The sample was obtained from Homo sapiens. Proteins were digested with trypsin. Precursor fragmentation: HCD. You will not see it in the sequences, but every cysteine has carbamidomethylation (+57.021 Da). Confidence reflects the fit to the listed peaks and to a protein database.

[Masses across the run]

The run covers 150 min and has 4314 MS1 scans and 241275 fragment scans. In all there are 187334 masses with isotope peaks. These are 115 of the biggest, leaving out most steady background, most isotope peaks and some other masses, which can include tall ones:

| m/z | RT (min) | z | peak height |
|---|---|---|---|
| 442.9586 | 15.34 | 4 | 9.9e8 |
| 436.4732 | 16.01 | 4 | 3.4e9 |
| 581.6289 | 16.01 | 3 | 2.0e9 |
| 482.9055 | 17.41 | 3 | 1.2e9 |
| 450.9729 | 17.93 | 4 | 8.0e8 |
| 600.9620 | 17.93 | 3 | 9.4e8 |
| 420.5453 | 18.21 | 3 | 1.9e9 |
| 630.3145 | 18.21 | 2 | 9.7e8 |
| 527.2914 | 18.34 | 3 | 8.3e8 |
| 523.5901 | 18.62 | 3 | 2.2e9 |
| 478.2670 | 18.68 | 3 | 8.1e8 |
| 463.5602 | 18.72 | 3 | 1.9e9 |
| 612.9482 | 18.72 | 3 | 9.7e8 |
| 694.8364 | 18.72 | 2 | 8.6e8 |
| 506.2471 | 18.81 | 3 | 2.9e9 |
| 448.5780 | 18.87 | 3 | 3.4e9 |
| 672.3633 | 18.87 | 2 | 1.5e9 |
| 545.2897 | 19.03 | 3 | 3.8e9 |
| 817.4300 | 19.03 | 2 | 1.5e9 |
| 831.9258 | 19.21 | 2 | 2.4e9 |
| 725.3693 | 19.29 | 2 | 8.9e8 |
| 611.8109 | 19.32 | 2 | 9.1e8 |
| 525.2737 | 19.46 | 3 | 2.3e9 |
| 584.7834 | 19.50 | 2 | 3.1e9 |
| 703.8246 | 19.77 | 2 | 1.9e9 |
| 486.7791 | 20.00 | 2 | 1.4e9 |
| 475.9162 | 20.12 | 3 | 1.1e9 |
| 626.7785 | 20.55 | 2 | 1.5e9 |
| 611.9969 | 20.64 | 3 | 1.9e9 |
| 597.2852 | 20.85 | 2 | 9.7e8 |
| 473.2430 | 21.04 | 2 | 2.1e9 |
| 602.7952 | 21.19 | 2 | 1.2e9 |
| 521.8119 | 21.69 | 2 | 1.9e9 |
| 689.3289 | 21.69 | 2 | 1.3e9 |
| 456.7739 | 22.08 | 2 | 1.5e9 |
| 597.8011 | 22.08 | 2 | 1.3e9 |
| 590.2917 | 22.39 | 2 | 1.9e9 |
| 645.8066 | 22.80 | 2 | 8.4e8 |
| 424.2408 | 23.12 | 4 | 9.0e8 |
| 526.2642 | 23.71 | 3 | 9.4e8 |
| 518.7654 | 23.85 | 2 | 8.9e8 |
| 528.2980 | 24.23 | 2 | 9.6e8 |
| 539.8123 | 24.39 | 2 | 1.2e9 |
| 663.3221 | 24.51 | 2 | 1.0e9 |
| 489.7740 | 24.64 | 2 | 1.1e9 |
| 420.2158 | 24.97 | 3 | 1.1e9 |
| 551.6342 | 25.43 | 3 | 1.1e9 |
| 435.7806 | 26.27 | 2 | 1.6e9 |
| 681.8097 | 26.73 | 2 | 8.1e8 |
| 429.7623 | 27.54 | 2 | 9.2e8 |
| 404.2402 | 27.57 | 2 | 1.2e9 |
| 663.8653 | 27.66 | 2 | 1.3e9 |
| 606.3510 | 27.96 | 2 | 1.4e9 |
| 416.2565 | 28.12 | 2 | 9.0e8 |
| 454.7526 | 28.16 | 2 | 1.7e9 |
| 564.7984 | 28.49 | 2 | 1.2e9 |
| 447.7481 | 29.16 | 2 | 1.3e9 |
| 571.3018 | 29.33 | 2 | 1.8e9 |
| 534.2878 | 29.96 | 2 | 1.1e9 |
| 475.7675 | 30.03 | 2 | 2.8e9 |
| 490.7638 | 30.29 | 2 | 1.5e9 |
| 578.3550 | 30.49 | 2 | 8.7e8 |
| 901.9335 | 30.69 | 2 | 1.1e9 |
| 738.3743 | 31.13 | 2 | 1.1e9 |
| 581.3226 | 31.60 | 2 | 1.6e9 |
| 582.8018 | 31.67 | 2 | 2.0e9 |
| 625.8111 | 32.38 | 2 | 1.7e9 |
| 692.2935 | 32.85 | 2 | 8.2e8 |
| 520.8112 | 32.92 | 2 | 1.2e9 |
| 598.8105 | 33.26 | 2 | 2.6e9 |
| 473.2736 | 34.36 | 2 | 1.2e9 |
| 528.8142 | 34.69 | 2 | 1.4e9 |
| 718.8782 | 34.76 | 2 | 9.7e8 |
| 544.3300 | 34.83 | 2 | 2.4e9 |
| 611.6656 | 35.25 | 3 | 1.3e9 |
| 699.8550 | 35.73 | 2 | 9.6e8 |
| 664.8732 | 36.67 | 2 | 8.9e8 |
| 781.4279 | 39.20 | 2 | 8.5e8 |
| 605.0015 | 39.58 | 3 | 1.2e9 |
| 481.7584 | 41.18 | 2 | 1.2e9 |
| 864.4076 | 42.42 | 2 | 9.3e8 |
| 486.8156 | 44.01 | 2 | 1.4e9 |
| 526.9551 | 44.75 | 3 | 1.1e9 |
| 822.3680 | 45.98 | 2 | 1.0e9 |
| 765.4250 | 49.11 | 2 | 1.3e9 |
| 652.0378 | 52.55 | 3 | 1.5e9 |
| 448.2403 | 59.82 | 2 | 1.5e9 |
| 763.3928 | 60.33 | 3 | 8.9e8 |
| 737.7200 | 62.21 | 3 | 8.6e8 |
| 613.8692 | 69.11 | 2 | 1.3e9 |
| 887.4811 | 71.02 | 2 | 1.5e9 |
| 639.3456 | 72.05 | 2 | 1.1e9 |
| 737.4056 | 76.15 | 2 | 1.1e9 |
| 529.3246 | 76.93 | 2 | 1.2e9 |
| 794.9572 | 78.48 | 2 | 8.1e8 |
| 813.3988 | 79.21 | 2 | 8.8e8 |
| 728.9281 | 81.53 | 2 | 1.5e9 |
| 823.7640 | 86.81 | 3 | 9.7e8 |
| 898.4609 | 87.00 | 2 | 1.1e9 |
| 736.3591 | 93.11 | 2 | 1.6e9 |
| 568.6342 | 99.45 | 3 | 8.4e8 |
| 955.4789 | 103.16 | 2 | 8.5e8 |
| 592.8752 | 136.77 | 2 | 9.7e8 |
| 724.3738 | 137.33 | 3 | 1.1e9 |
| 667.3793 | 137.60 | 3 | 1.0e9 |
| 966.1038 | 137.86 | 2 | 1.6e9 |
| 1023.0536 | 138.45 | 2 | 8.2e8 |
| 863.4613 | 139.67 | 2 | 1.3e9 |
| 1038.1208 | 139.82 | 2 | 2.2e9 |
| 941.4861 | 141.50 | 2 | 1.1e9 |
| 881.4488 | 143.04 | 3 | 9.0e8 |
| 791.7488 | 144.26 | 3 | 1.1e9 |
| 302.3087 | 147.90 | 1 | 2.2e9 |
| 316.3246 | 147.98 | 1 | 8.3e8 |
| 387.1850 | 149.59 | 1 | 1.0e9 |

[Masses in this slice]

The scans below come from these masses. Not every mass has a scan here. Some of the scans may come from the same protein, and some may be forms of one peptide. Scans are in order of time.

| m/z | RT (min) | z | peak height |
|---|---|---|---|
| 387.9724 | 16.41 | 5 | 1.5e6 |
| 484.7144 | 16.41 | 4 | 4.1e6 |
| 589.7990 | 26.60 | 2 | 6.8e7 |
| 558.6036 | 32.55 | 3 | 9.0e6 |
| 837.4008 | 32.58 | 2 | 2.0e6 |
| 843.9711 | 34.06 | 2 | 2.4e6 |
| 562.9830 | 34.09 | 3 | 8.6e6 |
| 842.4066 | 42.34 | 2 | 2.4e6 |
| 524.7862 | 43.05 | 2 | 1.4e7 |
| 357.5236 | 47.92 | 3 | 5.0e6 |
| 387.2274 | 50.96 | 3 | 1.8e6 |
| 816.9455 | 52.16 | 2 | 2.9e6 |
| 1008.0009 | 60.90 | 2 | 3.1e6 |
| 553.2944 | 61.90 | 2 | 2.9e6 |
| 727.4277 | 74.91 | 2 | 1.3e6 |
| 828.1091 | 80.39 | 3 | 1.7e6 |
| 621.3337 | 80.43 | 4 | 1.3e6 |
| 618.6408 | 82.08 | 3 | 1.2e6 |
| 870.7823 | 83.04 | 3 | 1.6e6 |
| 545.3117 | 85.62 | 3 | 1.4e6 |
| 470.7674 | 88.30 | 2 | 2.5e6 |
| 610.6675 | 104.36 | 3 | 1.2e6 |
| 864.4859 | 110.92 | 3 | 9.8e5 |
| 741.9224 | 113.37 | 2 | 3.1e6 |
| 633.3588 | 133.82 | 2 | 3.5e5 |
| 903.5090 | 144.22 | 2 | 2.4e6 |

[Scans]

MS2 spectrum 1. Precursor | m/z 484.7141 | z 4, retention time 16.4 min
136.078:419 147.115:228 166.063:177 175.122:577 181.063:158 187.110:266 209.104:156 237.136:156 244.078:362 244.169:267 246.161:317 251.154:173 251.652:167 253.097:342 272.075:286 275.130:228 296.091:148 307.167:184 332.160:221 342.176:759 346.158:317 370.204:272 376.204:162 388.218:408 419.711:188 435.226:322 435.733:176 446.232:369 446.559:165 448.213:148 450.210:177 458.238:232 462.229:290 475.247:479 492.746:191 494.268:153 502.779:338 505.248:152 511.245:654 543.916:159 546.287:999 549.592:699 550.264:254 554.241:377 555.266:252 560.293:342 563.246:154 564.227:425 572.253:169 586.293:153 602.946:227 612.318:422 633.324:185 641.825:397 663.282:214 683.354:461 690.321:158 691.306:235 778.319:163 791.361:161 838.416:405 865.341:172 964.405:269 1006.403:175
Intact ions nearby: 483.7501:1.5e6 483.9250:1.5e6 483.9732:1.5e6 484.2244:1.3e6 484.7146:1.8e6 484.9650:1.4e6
Plausible peptides:
1. ECDFREDDSVHAYHR (confidence 99%)
Assigned peaks: 175.122 = y1; 475.247 = y3; 546.287 = y4; 683.354 = y5; 342.176 = y5 2+; 435.226 = y7 2+; 492.746 = y8 2+; 550.264 = y9 2+; 462.229 = y11 3+; 511.245 = y12 3+; 549.592 = y13 3+; 272.075 = b2-H2O; 136.078 = Y immonium

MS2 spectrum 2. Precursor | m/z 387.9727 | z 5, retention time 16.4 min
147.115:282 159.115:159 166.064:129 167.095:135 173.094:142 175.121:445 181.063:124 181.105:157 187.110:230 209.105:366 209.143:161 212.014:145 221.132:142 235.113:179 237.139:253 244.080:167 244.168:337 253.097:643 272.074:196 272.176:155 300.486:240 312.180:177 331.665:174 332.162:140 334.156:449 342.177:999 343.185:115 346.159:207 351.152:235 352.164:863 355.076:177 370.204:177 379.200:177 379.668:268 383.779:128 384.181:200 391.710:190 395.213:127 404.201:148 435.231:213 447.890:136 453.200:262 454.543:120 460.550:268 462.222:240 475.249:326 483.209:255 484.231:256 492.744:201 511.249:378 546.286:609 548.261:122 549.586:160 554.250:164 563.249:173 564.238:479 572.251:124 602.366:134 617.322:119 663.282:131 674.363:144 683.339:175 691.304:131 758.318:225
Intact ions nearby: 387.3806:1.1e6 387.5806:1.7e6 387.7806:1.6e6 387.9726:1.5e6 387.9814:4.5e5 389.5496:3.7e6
Same neutral mass as scan 1, at another charge and at about the same time. Recurring here: that scan's y4, y5, y5 2+, y7 2+, y8 2+, y11 3+, y12 3+ and y13 3+.
Plausible peptides:
1. ECDFREDDSVHAYHR (confidence 99%)
Assigned peaks: 175.121 = y1; 312.180 = y2; 475.249 = y3; 546.286 = y4; 683.339 = y5; 342.177 = y5 2+; 391.710 = y6 2+; 435.231 = y7 2+; 492.744 = y8 2+; 462.222 = y11 3+; 511.249 = y12 3+; 549.586 = y13 3+; 484.231 = y8-NH3 2+; 272.074 = b2-H2O
Probable second peptide in the scan: HDVMAHVHTFGHCCPK (5+, m/z 387.38): 147.115 = y1; 244.168 = y2; 253.097 = b2; 352.164 = b3; 404.201 = y3; 483.209 = b4; 554.250 = b5; 564.238 = y4; 691.304 = b6; 758.318 = y6

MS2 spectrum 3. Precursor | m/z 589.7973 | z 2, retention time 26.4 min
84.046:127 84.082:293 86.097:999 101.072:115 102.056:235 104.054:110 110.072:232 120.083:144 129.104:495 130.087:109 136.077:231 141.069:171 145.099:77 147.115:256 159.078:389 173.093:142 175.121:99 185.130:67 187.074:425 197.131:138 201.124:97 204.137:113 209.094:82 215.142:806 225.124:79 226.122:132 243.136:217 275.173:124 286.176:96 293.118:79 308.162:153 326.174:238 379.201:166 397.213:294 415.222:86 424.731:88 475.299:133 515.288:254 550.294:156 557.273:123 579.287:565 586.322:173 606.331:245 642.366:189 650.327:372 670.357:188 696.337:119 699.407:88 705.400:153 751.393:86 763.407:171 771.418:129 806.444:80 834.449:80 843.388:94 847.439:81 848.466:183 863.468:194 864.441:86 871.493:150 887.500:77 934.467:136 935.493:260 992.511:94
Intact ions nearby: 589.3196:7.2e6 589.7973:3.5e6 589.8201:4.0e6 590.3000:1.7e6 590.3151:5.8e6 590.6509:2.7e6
Plausible peptides:
1. GEEGTVMSLAGK (confidence 99%)
Assigned peaks: 147.115 = y1; 204.137 = y2; 275.173 = y3; 475.299 = y5; 606.331 = y6; 705.400 = y7; 806.444 = y8; 863.468 = y9; 992.511 = y10; 187.074 = b2; 129.104 = y1-H2O; 130.087 = y1-NH3; 159.078 = a2; 84.046 = E-H2O immonium; 84.082 = K-NH3 immonium; 86.097 = L/I immonium; 102.056 = E immonium; 104.054 = M immonium

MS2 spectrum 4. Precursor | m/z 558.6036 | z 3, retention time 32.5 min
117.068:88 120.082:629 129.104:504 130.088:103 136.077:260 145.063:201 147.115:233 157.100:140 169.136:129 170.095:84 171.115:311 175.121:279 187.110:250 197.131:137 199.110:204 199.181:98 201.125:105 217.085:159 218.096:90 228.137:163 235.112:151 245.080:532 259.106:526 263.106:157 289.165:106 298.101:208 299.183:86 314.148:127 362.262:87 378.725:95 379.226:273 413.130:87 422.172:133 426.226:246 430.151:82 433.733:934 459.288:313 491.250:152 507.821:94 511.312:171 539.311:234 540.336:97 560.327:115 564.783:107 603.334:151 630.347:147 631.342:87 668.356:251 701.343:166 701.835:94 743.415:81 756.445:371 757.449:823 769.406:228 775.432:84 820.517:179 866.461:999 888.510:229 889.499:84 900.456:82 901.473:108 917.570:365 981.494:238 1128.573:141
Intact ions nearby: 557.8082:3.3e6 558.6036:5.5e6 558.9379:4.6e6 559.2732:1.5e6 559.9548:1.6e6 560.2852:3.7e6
Plausible peptides:
1. SGNMGVFDPTEIHNR (confidence 99%)
Assigned peaks: 175.121 = y1; 289.165 = y2; 426.226 = y3; 539.311 = y4; 668.356 = y5; 769.406 = y6; 866.461 = y7; 433.733 = y7 2+; 981.494 = y8; 491.250 = y8 2+; 564.783 = y9 2+; 145.063 = b2; 259.106 = b3; 117.068 = a2; 120.082 = F immonium

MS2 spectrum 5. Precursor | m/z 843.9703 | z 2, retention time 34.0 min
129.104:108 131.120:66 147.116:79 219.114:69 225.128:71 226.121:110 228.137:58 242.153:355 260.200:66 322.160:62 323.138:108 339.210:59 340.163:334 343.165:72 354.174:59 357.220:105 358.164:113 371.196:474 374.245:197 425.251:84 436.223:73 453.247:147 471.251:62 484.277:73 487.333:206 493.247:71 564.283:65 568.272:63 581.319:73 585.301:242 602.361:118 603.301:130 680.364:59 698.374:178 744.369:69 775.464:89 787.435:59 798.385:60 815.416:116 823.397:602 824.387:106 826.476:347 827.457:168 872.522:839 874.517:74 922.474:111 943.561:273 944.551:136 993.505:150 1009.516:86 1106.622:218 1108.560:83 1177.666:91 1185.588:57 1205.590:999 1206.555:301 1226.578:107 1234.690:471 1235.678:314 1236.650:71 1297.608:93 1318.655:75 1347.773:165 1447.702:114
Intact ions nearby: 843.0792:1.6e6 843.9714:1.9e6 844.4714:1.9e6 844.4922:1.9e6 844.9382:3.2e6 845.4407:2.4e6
Plausible peptides:
1. NPQLGAYAPPPHVIGR (confidence 99%)
Assigned peaks: 775.464 = y7; 872.522 = y8; 943.561 = y9; 1106.622 = y10; 1177.666 = y11; 1234.690 = y12; 1347.773 = y13; 340.163 = b3; 453.247 = b4; 581.319 = b6; 744.369 = b7; 815.416 = b8; 1009.516 = b10; 322.160 = b3-H2O; 323.138 = b3-NH3; 436.223 = b4-NH3; 493.247 = b5-NH3; 564.283 = b6-NH3; 798.385 = b8-NH3; 242.153 = internal LGA; 339.210 = internal PQL

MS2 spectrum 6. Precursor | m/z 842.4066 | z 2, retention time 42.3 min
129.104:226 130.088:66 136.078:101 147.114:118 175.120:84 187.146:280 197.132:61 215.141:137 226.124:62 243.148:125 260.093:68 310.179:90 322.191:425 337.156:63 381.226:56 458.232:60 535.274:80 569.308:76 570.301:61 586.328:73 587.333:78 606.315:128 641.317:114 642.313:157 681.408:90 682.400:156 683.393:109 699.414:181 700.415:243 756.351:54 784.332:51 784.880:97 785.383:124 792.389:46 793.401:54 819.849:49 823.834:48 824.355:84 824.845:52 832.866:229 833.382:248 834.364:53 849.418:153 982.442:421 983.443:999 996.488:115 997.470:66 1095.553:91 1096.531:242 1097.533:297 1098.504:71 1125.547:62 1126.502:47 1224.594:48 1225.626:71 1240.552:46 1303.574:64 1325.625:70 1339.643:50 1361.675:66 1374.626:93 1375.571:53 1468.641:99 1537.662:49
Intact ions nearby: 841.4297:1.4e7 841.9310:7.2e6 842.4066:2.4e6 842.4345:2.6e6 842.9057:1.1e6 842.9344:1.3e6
Plausible peptides:
1. DGSVDFNRPWEAYK (confidence 75%)
Assigned peaks: 147.114 = y1; 310.179 = y2; 793.401 = y6; 1325.625 = y10; 784.880 = y13 2+; 260.093 = b3; 1303.574 = b11; 1374.626 = b12; 1537.662 = b13; 129.104 = y1-H2O; 130.088 = y1-NH3; 833.382 = prec-H2O 2+; 136.078 = Y immonium; 785.383 = y13 2+ iso1

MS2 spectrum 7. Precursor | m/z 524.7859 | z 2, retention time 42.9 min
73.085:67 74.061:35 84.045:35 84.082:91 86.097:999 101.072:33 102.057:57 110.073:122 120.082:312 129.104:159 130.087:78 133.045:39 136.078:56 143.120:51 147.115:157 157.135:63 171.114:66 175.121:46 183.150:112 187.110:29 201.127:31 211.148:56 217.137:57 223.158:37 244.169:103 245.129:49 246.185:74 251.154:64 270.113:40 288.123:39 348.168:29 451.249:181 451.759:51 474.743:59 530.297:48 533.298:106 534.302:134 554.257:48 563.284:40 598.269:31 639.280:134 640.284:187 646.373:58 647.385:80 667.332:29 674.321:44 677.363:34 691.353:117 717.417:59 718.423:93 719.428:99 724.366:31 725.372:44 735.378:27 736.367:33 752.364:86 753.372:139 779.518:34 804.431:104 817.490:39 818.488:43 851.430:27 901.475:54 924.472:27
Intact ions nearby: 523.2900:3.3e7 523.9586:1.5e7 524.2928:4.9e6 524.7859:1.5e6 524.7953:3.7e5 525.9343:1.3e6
Plausible peptides:
1. FPIQMEGVK (confidence 99%)
Assigned peaks: 147.115 = y1; 246.185 = y2; 563.284 = y5; 691.353 = y6; 804.431 = y7; 901.475 = y8; 451.249 = y8 2+; 245.129 = b2; 129.104 = y1-H2O; 130.087 = y1-NH3; 674.321 = y6-NH3; 217.137 = a2; 183.150 = internal PI-CO; 211.148 = internal PI; 84.045 = E-H2O immonium; 84.082 = K-NH3 immonium; 86.097 = L/I immonium; 101.072 = Q immonium; 102.057 = E immonium; 120.082 = F immonium

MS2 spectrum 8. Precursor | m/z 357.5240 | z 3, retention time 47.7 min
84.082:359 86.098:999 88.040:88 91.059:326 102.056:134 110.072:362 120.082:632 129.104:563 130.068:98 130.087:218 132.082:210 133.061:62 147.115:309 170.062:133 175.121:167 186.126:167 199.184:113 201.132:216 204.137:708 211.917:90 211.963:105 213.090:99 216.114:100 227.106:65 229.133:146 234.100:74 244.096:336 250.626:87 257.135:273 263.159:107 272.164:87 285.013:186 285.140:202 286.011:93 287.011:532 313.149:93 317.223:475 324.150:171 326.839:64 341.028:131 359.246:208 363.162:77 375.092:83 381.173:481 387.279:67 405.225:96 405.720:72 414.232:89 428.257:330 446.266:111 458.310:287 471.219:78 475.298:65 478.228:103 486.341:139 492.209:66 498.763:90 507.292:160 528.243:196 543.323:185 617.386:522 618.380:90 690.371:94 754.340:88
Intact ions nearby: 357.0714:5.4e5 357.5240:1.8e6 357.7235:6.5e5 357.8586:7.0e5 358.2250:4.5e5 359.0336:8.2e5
Plausible peptides:
1. GWHFPELGK (confidence 99%)
Assigned peaks: 147.115 = y1; 204.137 = y2; 317.223 = y3; 446.266 = y4; 543.323 = y5; 272.164 = y5 2+; 414.232 = y7 2+; 381.173 = b3; 528.243 = b4; 313.149 = b5 2+; 754.340 = b6; 129.104 = y1-H2O; 130.087 = y1-NH3; 186.126 = y2-H2O; 428.257 = y4-H2O; 263.159 = y5-H2O 2+; 405.225 = y7-H2O 2+; 405.720 = y7-NH3 2+; 498.763 = y8-NH3 2+; 363.162 = b3-H2O; 216.114 = a2; 227.106 = internal PE; 285.140 = internal HF; 324.150 = internal WH; 471.219 = internal WHF; 84.082 = K-NH3 immonium; 86.098 = L/I immonium; 102.056 = E immonium; 110.072 = H immonium; 120.082 = F immonium

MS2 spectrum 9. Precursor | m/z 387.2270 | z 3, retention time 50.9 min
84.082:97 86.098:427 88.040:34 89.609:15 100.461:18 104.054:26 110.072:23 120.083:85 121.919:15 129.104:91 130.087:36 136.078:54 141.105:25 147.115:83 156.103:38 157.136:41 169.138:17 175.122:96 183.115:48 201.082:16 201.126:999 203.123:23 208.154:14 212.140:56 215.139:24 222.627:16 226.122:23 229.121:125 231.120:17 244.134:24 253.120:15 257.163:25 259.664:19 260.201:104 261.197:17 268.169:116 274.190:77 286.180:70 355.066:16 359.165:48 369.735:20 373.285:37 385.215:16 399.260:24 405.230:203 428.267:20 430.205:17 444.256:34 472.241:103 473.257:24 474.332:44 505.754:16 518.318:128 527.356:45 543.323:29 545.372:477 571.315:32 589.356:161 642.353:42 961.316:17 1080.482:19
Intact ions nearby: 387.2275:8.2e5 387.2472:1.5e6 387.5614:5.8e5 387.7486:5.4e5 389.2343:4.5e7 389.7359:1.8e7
Plausible peptides:
1. DKDIVALMVR (confidence 99%)
Assigned peaks: 175.122 = y1; 274.190 = y2; 405.230 = y3; 203.123 = y3 2+; 518.318 = y4; 259.664 = y4 2+; 589.356 = y5; 244.134 = b2; 359.165 = b3; 472.241 = b4; 571.315 = b5; 642.353 = b6; 257.163 = y2-NH3; 226.122 = b2-H2O; 88.040 = a1; 543.323 = a5; 84.082 = K-NH3 immonium; 86.098 = L/I immonium; 104.054 = M immonium

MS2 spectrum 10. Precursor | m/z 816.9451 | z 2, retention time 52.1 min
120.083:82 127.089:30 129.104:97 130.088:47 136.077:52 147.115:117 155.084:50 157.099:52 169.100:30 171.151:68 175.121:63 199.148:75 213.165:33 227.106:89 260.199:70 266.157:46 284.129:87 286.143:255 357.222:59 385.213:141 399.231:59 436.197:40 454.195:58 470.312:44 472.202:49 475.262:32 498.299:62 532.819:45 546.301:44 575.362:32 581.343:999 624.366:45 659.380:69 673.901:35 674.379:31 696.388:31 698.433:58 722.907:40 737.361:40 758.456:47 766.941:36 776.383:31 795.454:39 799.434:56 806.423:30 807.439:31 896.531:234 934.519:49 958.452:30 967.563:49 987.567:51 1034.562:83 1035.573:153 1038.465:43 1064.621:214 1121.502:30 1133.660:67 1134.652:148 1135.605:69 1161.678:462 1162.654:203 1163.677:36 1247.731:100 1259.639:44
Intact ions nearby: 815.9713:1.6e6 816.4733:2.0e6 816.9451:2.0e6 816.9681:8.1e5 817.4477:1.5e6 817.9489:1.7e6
Plausible peptides:
1. STGPEPPAPTPLLAER (confidence 90%)
Assigned peaks: 175.121 = y1; 698.433 = y6; 896.531 = y8; 967.563 = y9; 1064.621 = y10; 532.819 = y10 2+; 1161.678 = y11; 581.343 = y11 2+; 722.907 = y14 2+; 472.202 = b5; 737.361 = b8; 454.195 = b5-H2O; 127.089 = internal GP-CO; 155.084 = internal GP; 169.100 = internal PA; 227.106 = internal PE; 284.129 = internal GPE

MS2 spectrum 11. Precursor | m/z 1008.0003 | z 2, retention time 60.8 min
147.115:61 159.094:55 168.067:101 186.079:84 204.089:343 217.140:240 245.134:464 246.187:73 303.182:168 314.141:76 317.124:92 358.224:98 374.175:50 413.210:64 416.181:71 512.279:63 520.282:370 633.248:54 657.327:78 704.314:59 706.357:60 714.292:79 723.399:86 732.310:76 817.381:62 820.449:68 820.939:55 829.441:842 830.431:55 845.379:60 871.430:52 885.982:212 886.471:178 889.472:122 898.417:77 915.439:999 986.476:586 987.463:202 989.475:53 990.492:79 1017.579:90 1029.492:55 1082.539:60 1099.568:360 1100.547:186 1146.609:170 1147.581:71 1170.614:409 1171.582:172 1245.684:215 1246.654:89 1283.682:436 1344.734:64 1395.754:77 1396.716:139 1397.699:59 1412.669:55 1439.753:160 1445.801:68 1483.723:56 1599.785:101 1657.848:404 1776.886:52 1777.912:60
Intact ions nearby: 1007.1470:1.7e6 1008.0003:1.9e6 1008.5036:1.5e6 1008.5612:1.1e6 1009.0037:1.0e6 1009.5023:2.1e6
Plausible peptides:
1. GSGDVCGVLALAPGTNAGDGAR (confidence 90%)
Assigned peaks: 303.182 = y3; 915.439 = y10; 986.476 = y11; 1099.568 = y12; 1170.614 = y13; 1283.682 = y14; 1439.753 = y16; 1599.785 = y17; 416.181 = b5; 633.248 = b7; 732.310 = b8; 845.379 = b9; 1029.492 = b11; 1100.547 = b12; 714.292 = b8-H2O; 898.417 = b10-H2O; 1082.539 = b12-H2O; 704.314 = a8

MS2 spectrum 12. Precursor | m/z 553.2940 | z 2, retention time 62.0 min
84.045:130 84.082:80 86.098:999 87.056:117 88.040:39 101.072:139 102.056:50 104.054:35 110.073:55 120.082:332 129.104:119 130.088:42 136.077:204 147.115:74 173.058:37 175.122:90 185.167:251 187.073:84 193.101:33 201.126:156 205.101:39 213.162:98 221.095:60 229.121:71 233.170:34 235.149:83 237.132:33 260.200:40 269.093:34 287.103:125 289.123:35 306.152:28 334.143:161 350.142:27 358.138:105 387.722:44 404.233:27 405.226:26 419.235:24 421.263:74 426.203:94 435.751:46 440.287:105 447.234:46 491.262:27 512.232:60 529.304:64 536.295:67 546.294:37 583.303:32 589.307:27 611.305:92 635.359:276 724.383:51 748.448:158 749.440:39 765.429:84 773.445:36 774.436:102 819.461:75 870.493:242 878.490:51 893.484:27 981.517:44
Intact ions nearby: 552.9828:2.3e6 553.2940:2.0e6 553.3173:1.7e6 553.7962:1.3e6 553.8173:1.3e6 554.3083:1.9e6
Plausible peptides:
1. DGNAIVDFVR (confidence 99%)
Assigned peaks: 175.122 = y1; 421.263 = y3; 536.295 = y4; 635.359 = y5; 748.448 = y6; 173.058 = b2; 287.103 = b3; 358.138 = b4; 404.233 = y3-NH3; 269.093 = b3-H2O; 88.040 = a1; 86.098 = L/I immonium; 87.056 = N immonium; 120.082 = F immonium

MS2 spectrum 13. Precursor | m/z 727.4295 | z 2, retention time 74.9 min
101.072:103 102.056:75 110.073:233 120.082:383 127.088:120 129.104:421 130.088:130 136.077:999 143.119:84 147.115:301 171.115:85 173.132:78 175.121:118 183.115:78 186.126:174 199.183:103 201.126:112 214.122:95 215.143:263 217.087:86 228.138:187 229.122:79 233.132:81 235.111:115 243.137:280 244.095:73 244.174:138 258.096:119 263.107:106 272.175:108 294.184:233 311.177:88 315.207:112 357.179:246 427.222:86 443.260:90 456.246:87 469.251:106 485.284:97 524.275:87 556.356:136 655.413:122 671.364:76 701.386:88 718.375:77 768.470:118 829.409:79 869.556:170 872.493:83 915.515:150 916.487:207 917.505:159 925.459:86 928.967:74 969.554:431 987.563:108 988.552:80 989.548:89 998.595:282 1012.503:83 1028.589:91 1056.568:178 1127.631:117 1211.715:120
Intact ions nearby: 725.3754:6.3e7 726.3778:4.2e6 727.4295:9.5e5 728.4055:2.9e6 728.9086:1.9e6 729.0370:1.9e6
Plausible peptides:
1. IENVETLVLQAPK (confidence 99%)
Assigned peaks: 147.115 = y1; 315.207 = y3; 443.260 = y4; 556.356 = y5; 655.413 = y6; 869.556 = y8; 998.595 = y9; 1211.715 = y11; 243.137 = b2; 357.179 = b3; 456.246 = b4; 129.104 = y1-H2O; 130.088 = y1-NH3; 215.143 = a2; 101.072 = Q immonium; 102.056 = E immonium

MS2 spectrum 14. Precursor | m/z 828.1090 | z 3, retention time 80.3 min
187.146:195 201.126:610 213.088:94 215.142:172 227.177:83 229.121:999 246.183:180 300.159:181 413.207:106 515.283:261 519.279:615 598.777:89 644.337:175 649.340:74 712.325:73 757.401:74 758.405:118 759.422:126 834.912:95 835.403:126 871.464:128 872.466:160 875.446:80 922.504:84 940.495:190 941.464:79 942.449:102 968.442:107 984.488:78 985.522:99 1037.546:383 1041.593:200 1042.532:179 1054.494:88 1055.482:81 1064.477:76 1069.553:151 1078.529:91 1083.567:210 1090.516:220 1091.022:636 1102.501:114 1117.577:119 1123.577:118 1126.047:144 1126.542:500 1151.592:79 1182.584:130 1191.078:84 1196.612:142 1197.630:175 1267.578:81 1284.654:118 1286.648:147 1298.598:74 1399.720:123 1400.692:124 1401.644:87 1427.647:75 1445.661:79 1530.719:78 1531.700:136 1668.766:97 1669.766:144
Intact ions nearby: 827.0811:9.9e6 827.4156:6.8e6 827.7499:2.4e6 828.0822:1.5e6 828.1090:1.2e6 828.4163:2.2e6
Plausible peptides:
1. TLITVAHTDGNYLGNSWHEILK (confidence 90%)
Assigned peaks: 187.146 = y3 2+; 1083.567 = y9; 942.449 = y16 2+; 215.142 = b2; 1123.577 = b11; 1286.648 = b12; 1399.720 = b13; 1055.482 = b19 2+; 1126.047 = y20-NH3 2+; 1182.584 = y21-NH3 2+

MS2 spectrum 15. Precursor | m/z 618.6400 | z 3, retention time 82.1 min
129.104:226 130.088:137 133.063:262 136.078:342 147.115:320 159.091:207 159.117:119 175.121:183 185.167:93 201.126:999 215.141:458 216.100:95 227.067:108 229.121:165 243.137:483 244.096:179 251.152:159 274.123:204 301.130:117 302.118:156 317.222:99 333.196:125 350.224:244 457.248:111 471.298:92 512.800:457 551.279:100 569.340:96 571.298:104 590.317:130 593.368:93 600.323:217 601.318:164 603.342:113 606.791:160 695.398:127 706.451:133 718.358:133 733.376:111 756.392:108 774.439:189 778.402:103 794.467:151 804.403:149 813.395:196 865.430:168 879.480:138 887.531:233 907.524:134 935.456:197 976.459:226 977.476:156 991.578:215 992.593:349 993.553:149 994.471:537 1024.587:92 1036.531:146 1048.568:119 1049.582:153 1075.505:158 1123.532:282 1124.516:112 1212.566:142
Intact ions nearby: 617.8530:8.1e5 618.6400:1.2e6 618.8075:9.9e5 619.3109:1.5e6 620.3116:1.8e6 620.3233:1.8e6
Plausible peptides:
1. DLNWIHVQDAEEAWK (confidence 90%)
Assigned peaks: 147.115 = y1; 333.196 = y2; 976.459 = y8; 1075.505 = y9; 1212.566 = y10; 606.791 = y10 2+; 813.395 = y13 2+; 229.121 = b2; 129.104 = y1-H2O; 130.088 = y1-NH3; 804.403 = y13-H2O 2+; 201.126 = a2; 350.224 = internal IHV; 551.279 = internal NWIH; 159.091 = W immonium

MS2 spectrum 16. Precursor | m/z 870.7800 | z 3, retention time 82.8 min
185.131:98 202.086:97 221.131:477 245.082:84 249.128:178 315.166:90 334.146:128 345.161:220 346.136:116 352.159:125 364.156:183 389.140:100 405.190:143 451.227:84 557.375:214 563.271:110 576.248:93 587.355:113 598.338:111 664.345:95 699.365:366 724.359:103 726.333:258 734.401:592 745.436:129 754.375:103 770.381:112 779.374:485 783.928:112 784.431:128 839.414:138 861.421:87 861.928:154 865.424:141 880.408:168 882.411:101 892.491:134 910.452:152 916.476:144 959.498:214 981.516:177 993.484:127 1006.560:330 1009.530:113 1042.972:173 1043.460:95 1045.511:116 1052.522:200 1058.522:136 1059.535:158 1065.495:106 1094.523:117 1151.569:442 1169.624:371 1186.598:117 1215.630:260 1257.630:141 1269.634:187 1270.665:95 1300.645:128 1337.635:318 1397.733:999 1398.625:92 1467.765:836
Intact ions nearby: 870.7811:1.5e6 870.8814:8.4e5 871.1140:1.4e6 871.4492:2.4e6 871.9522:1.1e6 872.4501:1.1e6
Plausible peptides:
1. TFDETVSTYVPLAQQVEDFHKR (confidence 90%)
Assigned peaks: 1058.522 = y8; 1186.598 = y9; 1257.630 = y10; 1467.765 = y12; 734.401 = y12 2+; 783.928 = y13 2+; 959.498 = y16 2+; 1059.535 = y18 2+; 364.156 = b3; 346.136 = b3-H2O; 221.131 = a2; 784.431 = y13 2+ iso1

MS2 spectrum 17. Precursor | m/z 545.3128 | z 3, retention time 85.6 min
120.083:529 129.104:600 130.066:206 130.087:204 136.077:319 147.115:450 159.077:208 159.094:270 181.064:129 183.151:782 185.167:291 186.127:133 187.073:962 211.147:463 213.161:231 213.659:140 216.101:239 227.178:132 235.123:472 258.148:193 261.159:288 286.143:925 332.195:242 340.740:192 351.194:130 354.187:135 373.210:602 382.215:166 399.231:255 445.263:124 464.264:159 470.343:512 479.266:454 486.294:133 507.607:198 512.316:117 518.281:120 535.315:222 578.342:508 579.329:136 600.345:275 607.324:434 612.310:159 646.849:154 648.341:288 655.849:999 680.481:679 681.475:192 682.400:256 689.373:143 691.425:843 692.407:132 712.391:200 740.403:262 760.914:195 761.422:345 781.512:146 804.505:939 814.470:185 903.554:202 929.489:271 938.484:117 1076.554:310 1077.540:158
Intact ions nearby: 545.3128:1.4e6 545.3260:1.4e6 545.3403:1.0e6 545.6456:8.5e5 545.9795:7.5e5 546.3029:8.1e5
Plausible peptides:
1. LPLPHFDTINLPEK (confidence 99%)
Assigned peaks: 147.115 = y1; 373.210 = y3; 486.294 = y4; 600.345 = y5; 814.470 = y7; 929.489 = y8; 1076.554 = y9; 607.324 = y10 2+; 655.849 = y11 2+; 712.391 = y12 2+; 760.914 = y13 2+; 211.147 = b2; 129.104 = y1-H2O; 130.087 = y1-NH3; 258.148 = y2-H2O; 130.066 = y2-NH3 2+; 399.231 = y7-NH3 2+; 646.849 = y11-H2O 2+; 183.151 = a2; 445.263 = internal PLPH; 120.083 = F immonium; 761.422 = y13 2+ iso1

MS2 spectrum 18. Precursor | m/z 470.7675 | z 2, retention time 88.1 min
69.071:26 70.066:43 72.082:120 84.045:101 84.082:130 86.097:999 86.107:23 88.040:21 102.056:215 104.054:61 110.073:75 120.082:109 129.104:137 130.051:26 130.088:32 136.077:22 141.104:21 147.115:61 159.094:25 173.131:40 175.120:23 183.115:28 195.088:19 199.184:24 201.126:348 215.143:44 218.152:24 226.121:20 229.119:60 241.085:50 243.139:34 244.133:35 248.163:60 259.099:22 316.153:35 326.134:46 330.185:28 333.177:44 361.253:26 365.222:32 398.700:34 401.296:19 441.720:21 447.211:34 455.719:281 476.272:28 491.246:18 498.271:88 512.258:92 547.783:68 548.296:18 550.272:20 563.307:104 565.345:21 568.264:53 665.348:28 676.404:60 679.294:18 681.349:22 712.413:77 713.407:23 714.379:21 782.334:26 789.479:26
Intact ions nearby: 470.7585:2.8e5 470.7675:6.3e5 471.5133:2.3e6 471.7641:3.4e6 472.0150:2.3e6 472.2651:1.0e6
Plausible peptides:
1. DIFTVFAK (confidence 65%)
Assigned peaks: 147.115 = y1; 218.152 = y2; 365.222 = y3; 565.345 = y5; 712.413 = y6; 229.119 = b2; 129.104 = y1-H2O; 130.088 = y1-NH3; 88.040 = a1; 201.126 = a2; 72.082 = V immonium; 84.082 = K-NH3 immonium; 86.097 = L/I immonium; 120.082 = F immonium

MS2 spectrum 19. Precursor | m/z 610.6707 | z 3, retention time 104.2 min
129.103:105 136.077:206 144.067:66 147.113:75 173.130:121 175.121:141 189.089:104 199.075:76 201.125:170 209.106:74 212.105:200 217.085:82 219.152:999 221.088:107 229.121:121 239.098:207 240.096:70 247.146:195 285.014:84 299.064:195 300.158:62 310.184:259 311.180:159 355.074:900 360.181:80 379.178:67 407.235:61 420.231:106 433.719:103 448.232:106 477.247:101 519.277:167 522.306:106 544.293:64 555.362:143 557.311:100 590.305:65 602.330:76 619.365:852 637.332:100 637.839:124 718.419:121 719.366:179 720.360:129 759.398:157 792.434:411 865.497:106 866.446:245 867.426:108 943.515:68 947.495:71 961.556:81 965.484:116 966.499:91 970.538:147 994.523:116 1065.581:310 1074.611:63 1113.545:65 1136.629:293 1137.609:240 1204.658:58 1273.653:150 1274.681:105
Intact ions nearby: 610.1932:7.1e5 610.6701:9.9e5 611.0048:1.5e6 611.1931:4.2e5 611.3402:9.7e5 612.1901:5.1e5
Plausible peptides:
1. FVPNVHAAEFVPSFLR (confidence 99%)
Assigned peaks: 175.121 = y1; 522.306 = y4; 619.365 = y5; 310.184 = y5 2+; 718.419 = y6; 865.497 = y7; 994.523 = y8; 1065.581 = y9; 1136.629 = y10; 1273.653 = y11; 637.332 = y11 2+; 792.434 = y14 2+; 247.146 = b2; 557.311 = b5; 965.484 = b9; 602.330 = y5-NH3; 947.495 = b9-H2O; 219.152 = a2; 209.106 = internal HA; 212.105 = internal PN; 448.232 = internal PNVH; 590.305 = internal PNVHAA; 637.839 = y11 2+ iso1

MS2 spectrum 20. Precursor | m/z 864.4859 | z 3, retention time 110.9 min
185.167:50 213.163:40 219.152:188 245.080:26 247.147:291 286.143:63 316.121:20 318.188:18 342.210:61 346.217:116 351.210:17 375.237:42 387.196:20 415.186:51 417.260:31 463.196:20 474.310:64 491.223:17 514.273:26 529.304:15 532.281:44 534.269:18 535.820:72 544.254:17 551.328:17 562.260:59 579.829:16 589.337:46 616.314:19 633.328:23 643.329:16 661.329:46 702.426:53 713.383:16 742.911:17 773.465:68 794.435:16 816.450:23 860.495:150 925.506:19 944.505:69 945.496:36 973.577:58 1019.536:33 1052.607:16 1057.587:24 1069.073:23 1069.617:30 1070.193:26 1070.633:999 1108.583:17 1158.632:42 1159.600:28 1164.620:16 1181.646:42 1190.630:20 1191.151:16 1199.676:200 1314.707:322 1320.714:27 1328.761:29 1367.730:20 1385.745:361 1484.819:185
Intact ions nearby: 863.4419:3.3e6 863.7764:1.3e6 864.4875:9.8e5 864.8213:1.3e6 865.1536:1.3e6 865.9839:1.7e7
Plausible peptides:
1. LVEIVGMHDLGVGITLGAHQSIGFK (confidence 90%)
Assigned peaks: 351.210 = y3; 551.328 = y5; 816.450 = y7; 944.505 = y9; 1057.587 = y10; 529.304 = y10 2+; 1158.632 = y11; 579.829 = y11 2+; 1328.761 = y13; 1484.819 = y15; 742.911 = y15 2+; 925.506 = y18 2+; 1019.536 = y20 2+; 1069.073 = y21 2+; 213.163 = b2; 342.210 = b3; 1164.620 = b11; 1320.714 = b13; 1181.646 = y23-NH3 2+; 185.167 = a2

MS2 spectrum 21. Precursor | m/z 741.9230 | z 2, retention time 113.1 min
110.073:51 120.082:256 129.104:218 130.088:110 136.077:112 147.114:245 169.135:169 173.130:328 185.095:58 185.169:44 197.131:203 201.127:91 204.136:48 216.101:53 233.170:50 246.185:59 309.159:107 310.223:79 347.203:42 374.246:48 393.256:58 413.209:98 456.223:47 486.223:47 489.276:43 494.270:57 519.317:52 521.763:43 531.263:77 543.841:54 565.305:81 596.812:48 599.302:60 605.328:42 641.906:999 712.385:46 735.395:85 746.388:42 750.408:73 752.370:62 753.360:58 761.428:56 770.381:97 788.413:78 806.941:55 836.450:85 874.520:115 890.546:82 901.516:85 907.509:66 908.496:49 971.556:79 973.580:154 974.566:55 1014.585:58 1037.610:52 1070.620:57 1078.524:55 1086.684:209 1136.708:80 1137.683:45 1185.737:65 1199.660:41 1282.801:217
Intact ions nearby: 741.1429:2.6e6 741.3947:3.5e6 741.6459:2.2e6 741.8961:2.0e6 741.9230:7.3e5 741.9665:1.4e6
Plausible peptides:
1. SPVEVAQDVLAAVGK (confidence 90%)
Assigned peaks: 147.114 = y1; 204.136 = y2; 374.246 = y4; 971.556 = y10; 1070.620 = y11; 1199.660 = y12; 185.095 = b2; 413.209 = b4; 129.104 = y1-H2O; 130.088 = y1-NH3; 494.270 = b5-H2O; 565.305 = b6-H2O

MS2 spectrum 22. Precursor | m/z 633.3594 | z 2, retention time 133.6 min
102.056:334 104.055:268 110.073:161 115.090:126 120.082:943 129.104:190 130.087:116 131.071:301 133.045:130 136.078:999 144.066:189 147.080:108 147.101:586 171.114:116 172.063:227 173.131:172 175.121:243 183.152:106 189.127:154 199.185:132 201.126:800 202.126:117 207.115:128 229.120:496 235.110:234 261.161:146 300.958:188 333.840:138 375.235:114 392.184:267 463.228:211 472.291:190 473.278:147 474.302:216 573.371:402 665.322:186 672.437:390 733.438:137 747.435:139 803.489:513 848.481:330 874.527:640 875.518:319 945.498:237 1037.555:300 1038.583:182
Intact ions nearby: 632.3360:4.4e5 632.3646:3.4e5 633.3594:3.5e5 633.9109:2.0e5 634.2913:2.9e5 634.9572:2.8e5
Plausible peptides:
1. DLYAMVVVLSR (confidence 99%)
Assigned peaks: 175.121 = y1; 375.235 = y3; 474.302 = y4; 573.371 = y5; 672.437 = y6; 803.489 = y7; 874.527 = y8; 229.120 = b2; 392.184 = b3; 463.228 = b4; 201.126 = a2; 207.115 = internal YA-CO; 235.110 = internal YA; 104.055 = M immonium; 136.078 = Y immonium

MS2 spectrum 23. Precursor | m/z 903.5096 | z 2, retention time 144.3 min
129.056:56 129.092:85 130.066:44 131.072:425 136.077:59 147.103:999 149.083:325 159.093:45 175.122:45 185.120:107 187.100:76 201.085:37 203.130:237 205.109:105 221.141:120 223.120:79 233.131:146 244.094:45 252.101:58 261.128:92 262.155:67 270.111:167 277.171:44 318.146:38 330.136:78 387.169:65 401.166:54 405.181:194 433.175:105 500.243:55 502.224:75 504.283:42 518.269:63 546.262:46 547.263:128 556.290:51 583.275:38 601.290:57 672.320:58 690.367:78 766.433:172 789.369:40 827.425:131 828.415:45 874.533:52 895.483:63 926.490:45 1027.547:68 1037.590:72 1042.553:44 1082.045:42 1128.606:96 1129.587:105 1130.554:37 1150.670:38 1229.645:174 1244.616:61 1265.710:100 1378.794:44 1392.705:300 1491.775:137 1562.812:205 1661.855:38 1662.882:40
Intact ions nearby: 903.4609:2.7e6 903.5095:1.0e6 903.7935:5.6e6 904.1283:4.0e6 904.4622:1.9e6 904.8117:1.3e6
Plausible peptides:
1. LADGAIDLYAMVVVLSR (confidence 90%)
Assigned peaks: 175.122 = y1; 262.155 = y2; 874.533 = y8; 1037.590 = y9; 1150.670 = y10; 1265.710 = y11; 1378.794 = y12; 136.077 = Y immonium
Probable second peptide in the scan: DGPYITAEEAVAVYTTTVHWLESR (3+, m/z 903.46): 270.111 = b3; 433.175 = b4; 504.283 = y4; 546.262 = b5; 690.367 = y5; 827.425 = y6; 1027.547 = y8; 1229.645 = y10; 1392.705 = y11; 1491.775 = y12; 1562.812 = y13

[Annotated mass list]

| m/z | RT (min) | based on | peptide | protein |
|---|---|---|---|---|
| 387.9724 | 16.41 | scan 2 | ECDFREDDSVHAYHR | ENDOG |
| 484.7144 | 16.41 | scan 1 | ECDFREDDSVHAYHR | ENDOG |
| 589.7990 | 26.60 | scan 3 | GEEGTVMSLAGK | TOMM40 |
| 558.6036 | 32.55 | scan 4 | SGNMGVFDPTEIHNR | CNIH4 |
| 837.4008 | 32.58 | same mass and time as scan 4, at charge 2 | SGNMGVFDPTEIHNR | CNIH4 |
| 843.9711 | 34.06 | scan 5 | NPQLGAYAPPPHVIGR | APOL2 |
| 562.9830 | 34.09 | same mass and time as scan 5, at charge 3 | NPQLGAYAPPPHVIGR | APOL2 |
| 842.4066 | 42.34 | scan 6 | DGSVDFNRPWEAYK (uncertain) | ANGPTL4, if the peptide is right |
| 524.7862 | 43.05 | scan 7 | FPIQMEGVK | TOMM40 |
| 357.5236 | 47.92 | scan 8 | GWHFPELGK | NOP58 |
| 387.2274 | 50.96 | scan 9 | DKDIVALMVR | TOP2A |
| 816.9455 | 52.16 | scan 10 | STGPEPPAPTPLLAER | SRRM2 |
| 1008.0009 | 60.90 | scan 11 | GSGDVCGVLALAPGTNAGDGAR | NAT14 |
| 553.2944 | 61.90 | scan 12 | DGNAIVDFVR | ARFGEF1 (or a close relative) |
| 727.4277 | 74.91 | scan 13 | IENVETLVLQAPK | KIF20A |
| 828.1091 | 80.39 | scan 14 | TLITVAHTDGNYLGNSWHEILK | ARFGEF1 (or a close relative) |
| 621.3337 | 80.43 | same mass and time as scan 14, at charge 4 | TLITVAHTDGNYLGNSWHEILK | ARFGEF1 (or a close relative) |
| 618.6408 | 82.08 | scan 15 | DLNWIHVQDAEEAWK | KIF20A |
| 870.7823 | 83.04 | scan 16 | TFDETVSTYVPLAQQVEDFHKR | TPX2 |
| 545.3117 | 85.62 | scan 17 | LPLPHFDTINLPEK | TPX2 |
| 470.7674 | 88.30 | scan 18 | DIFTVFAK (uncertain) | ACADVL, if the peptide is right |
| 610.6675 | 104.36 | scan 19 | FVPNVHAAEFVPSFLR | GSPT1 (or a close relative) |
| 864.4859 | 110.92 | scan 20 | LVEIVGMHDLGVGITLGAHQSIGFK | ACADVL |
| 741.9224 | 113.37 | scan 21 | SPVEVAQDVLAAVGK | DHRS7B |
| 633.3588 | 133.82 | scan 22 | DLYAMVVVLSR | ACADVL |
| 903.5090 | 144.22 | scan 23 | LADGAIDLYAMVVVLSR | ACADVL |

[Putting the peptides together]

- Scans 3 and 7: 2 peptides of Mitochondrial import receptor subunit TOM40 homolog (TOMM40, O96008). These scans cover residues 94-102 and 242-253 of its 361 residues.
- Scans 12 and 14: 2 peptides of Brefeldin A-inhibited guanine nucleotide-exchange protein 1 (ARFGEF1, Q9Y6D6). These scans cover residues 1028-1049 and 1136-1145 of its 1849 residues. Each could also come from a close relative.
- Scans 13 and 15: 2 peptides of Kinesin-like protein KIF20A (KIF20A, O95235). These scans cover residues 90-102 and 343-357 of its 890 residues.
- Scans 16 and 17: 2 peptides of Targeting protein for Xklp2 (TPX2, Q9ULW0). These scans cover residues 316-337 and 569-582 of its 747 residues.
- Scans 20, 22 and 23: 3 peptides of Very long-chain specific acyl-CoA dehydrogenase, mitochondrial (ACADVL, P49748). These scans cover residues 163-187 and 568-584 of its 655 residues. Scan 18 may belong here too.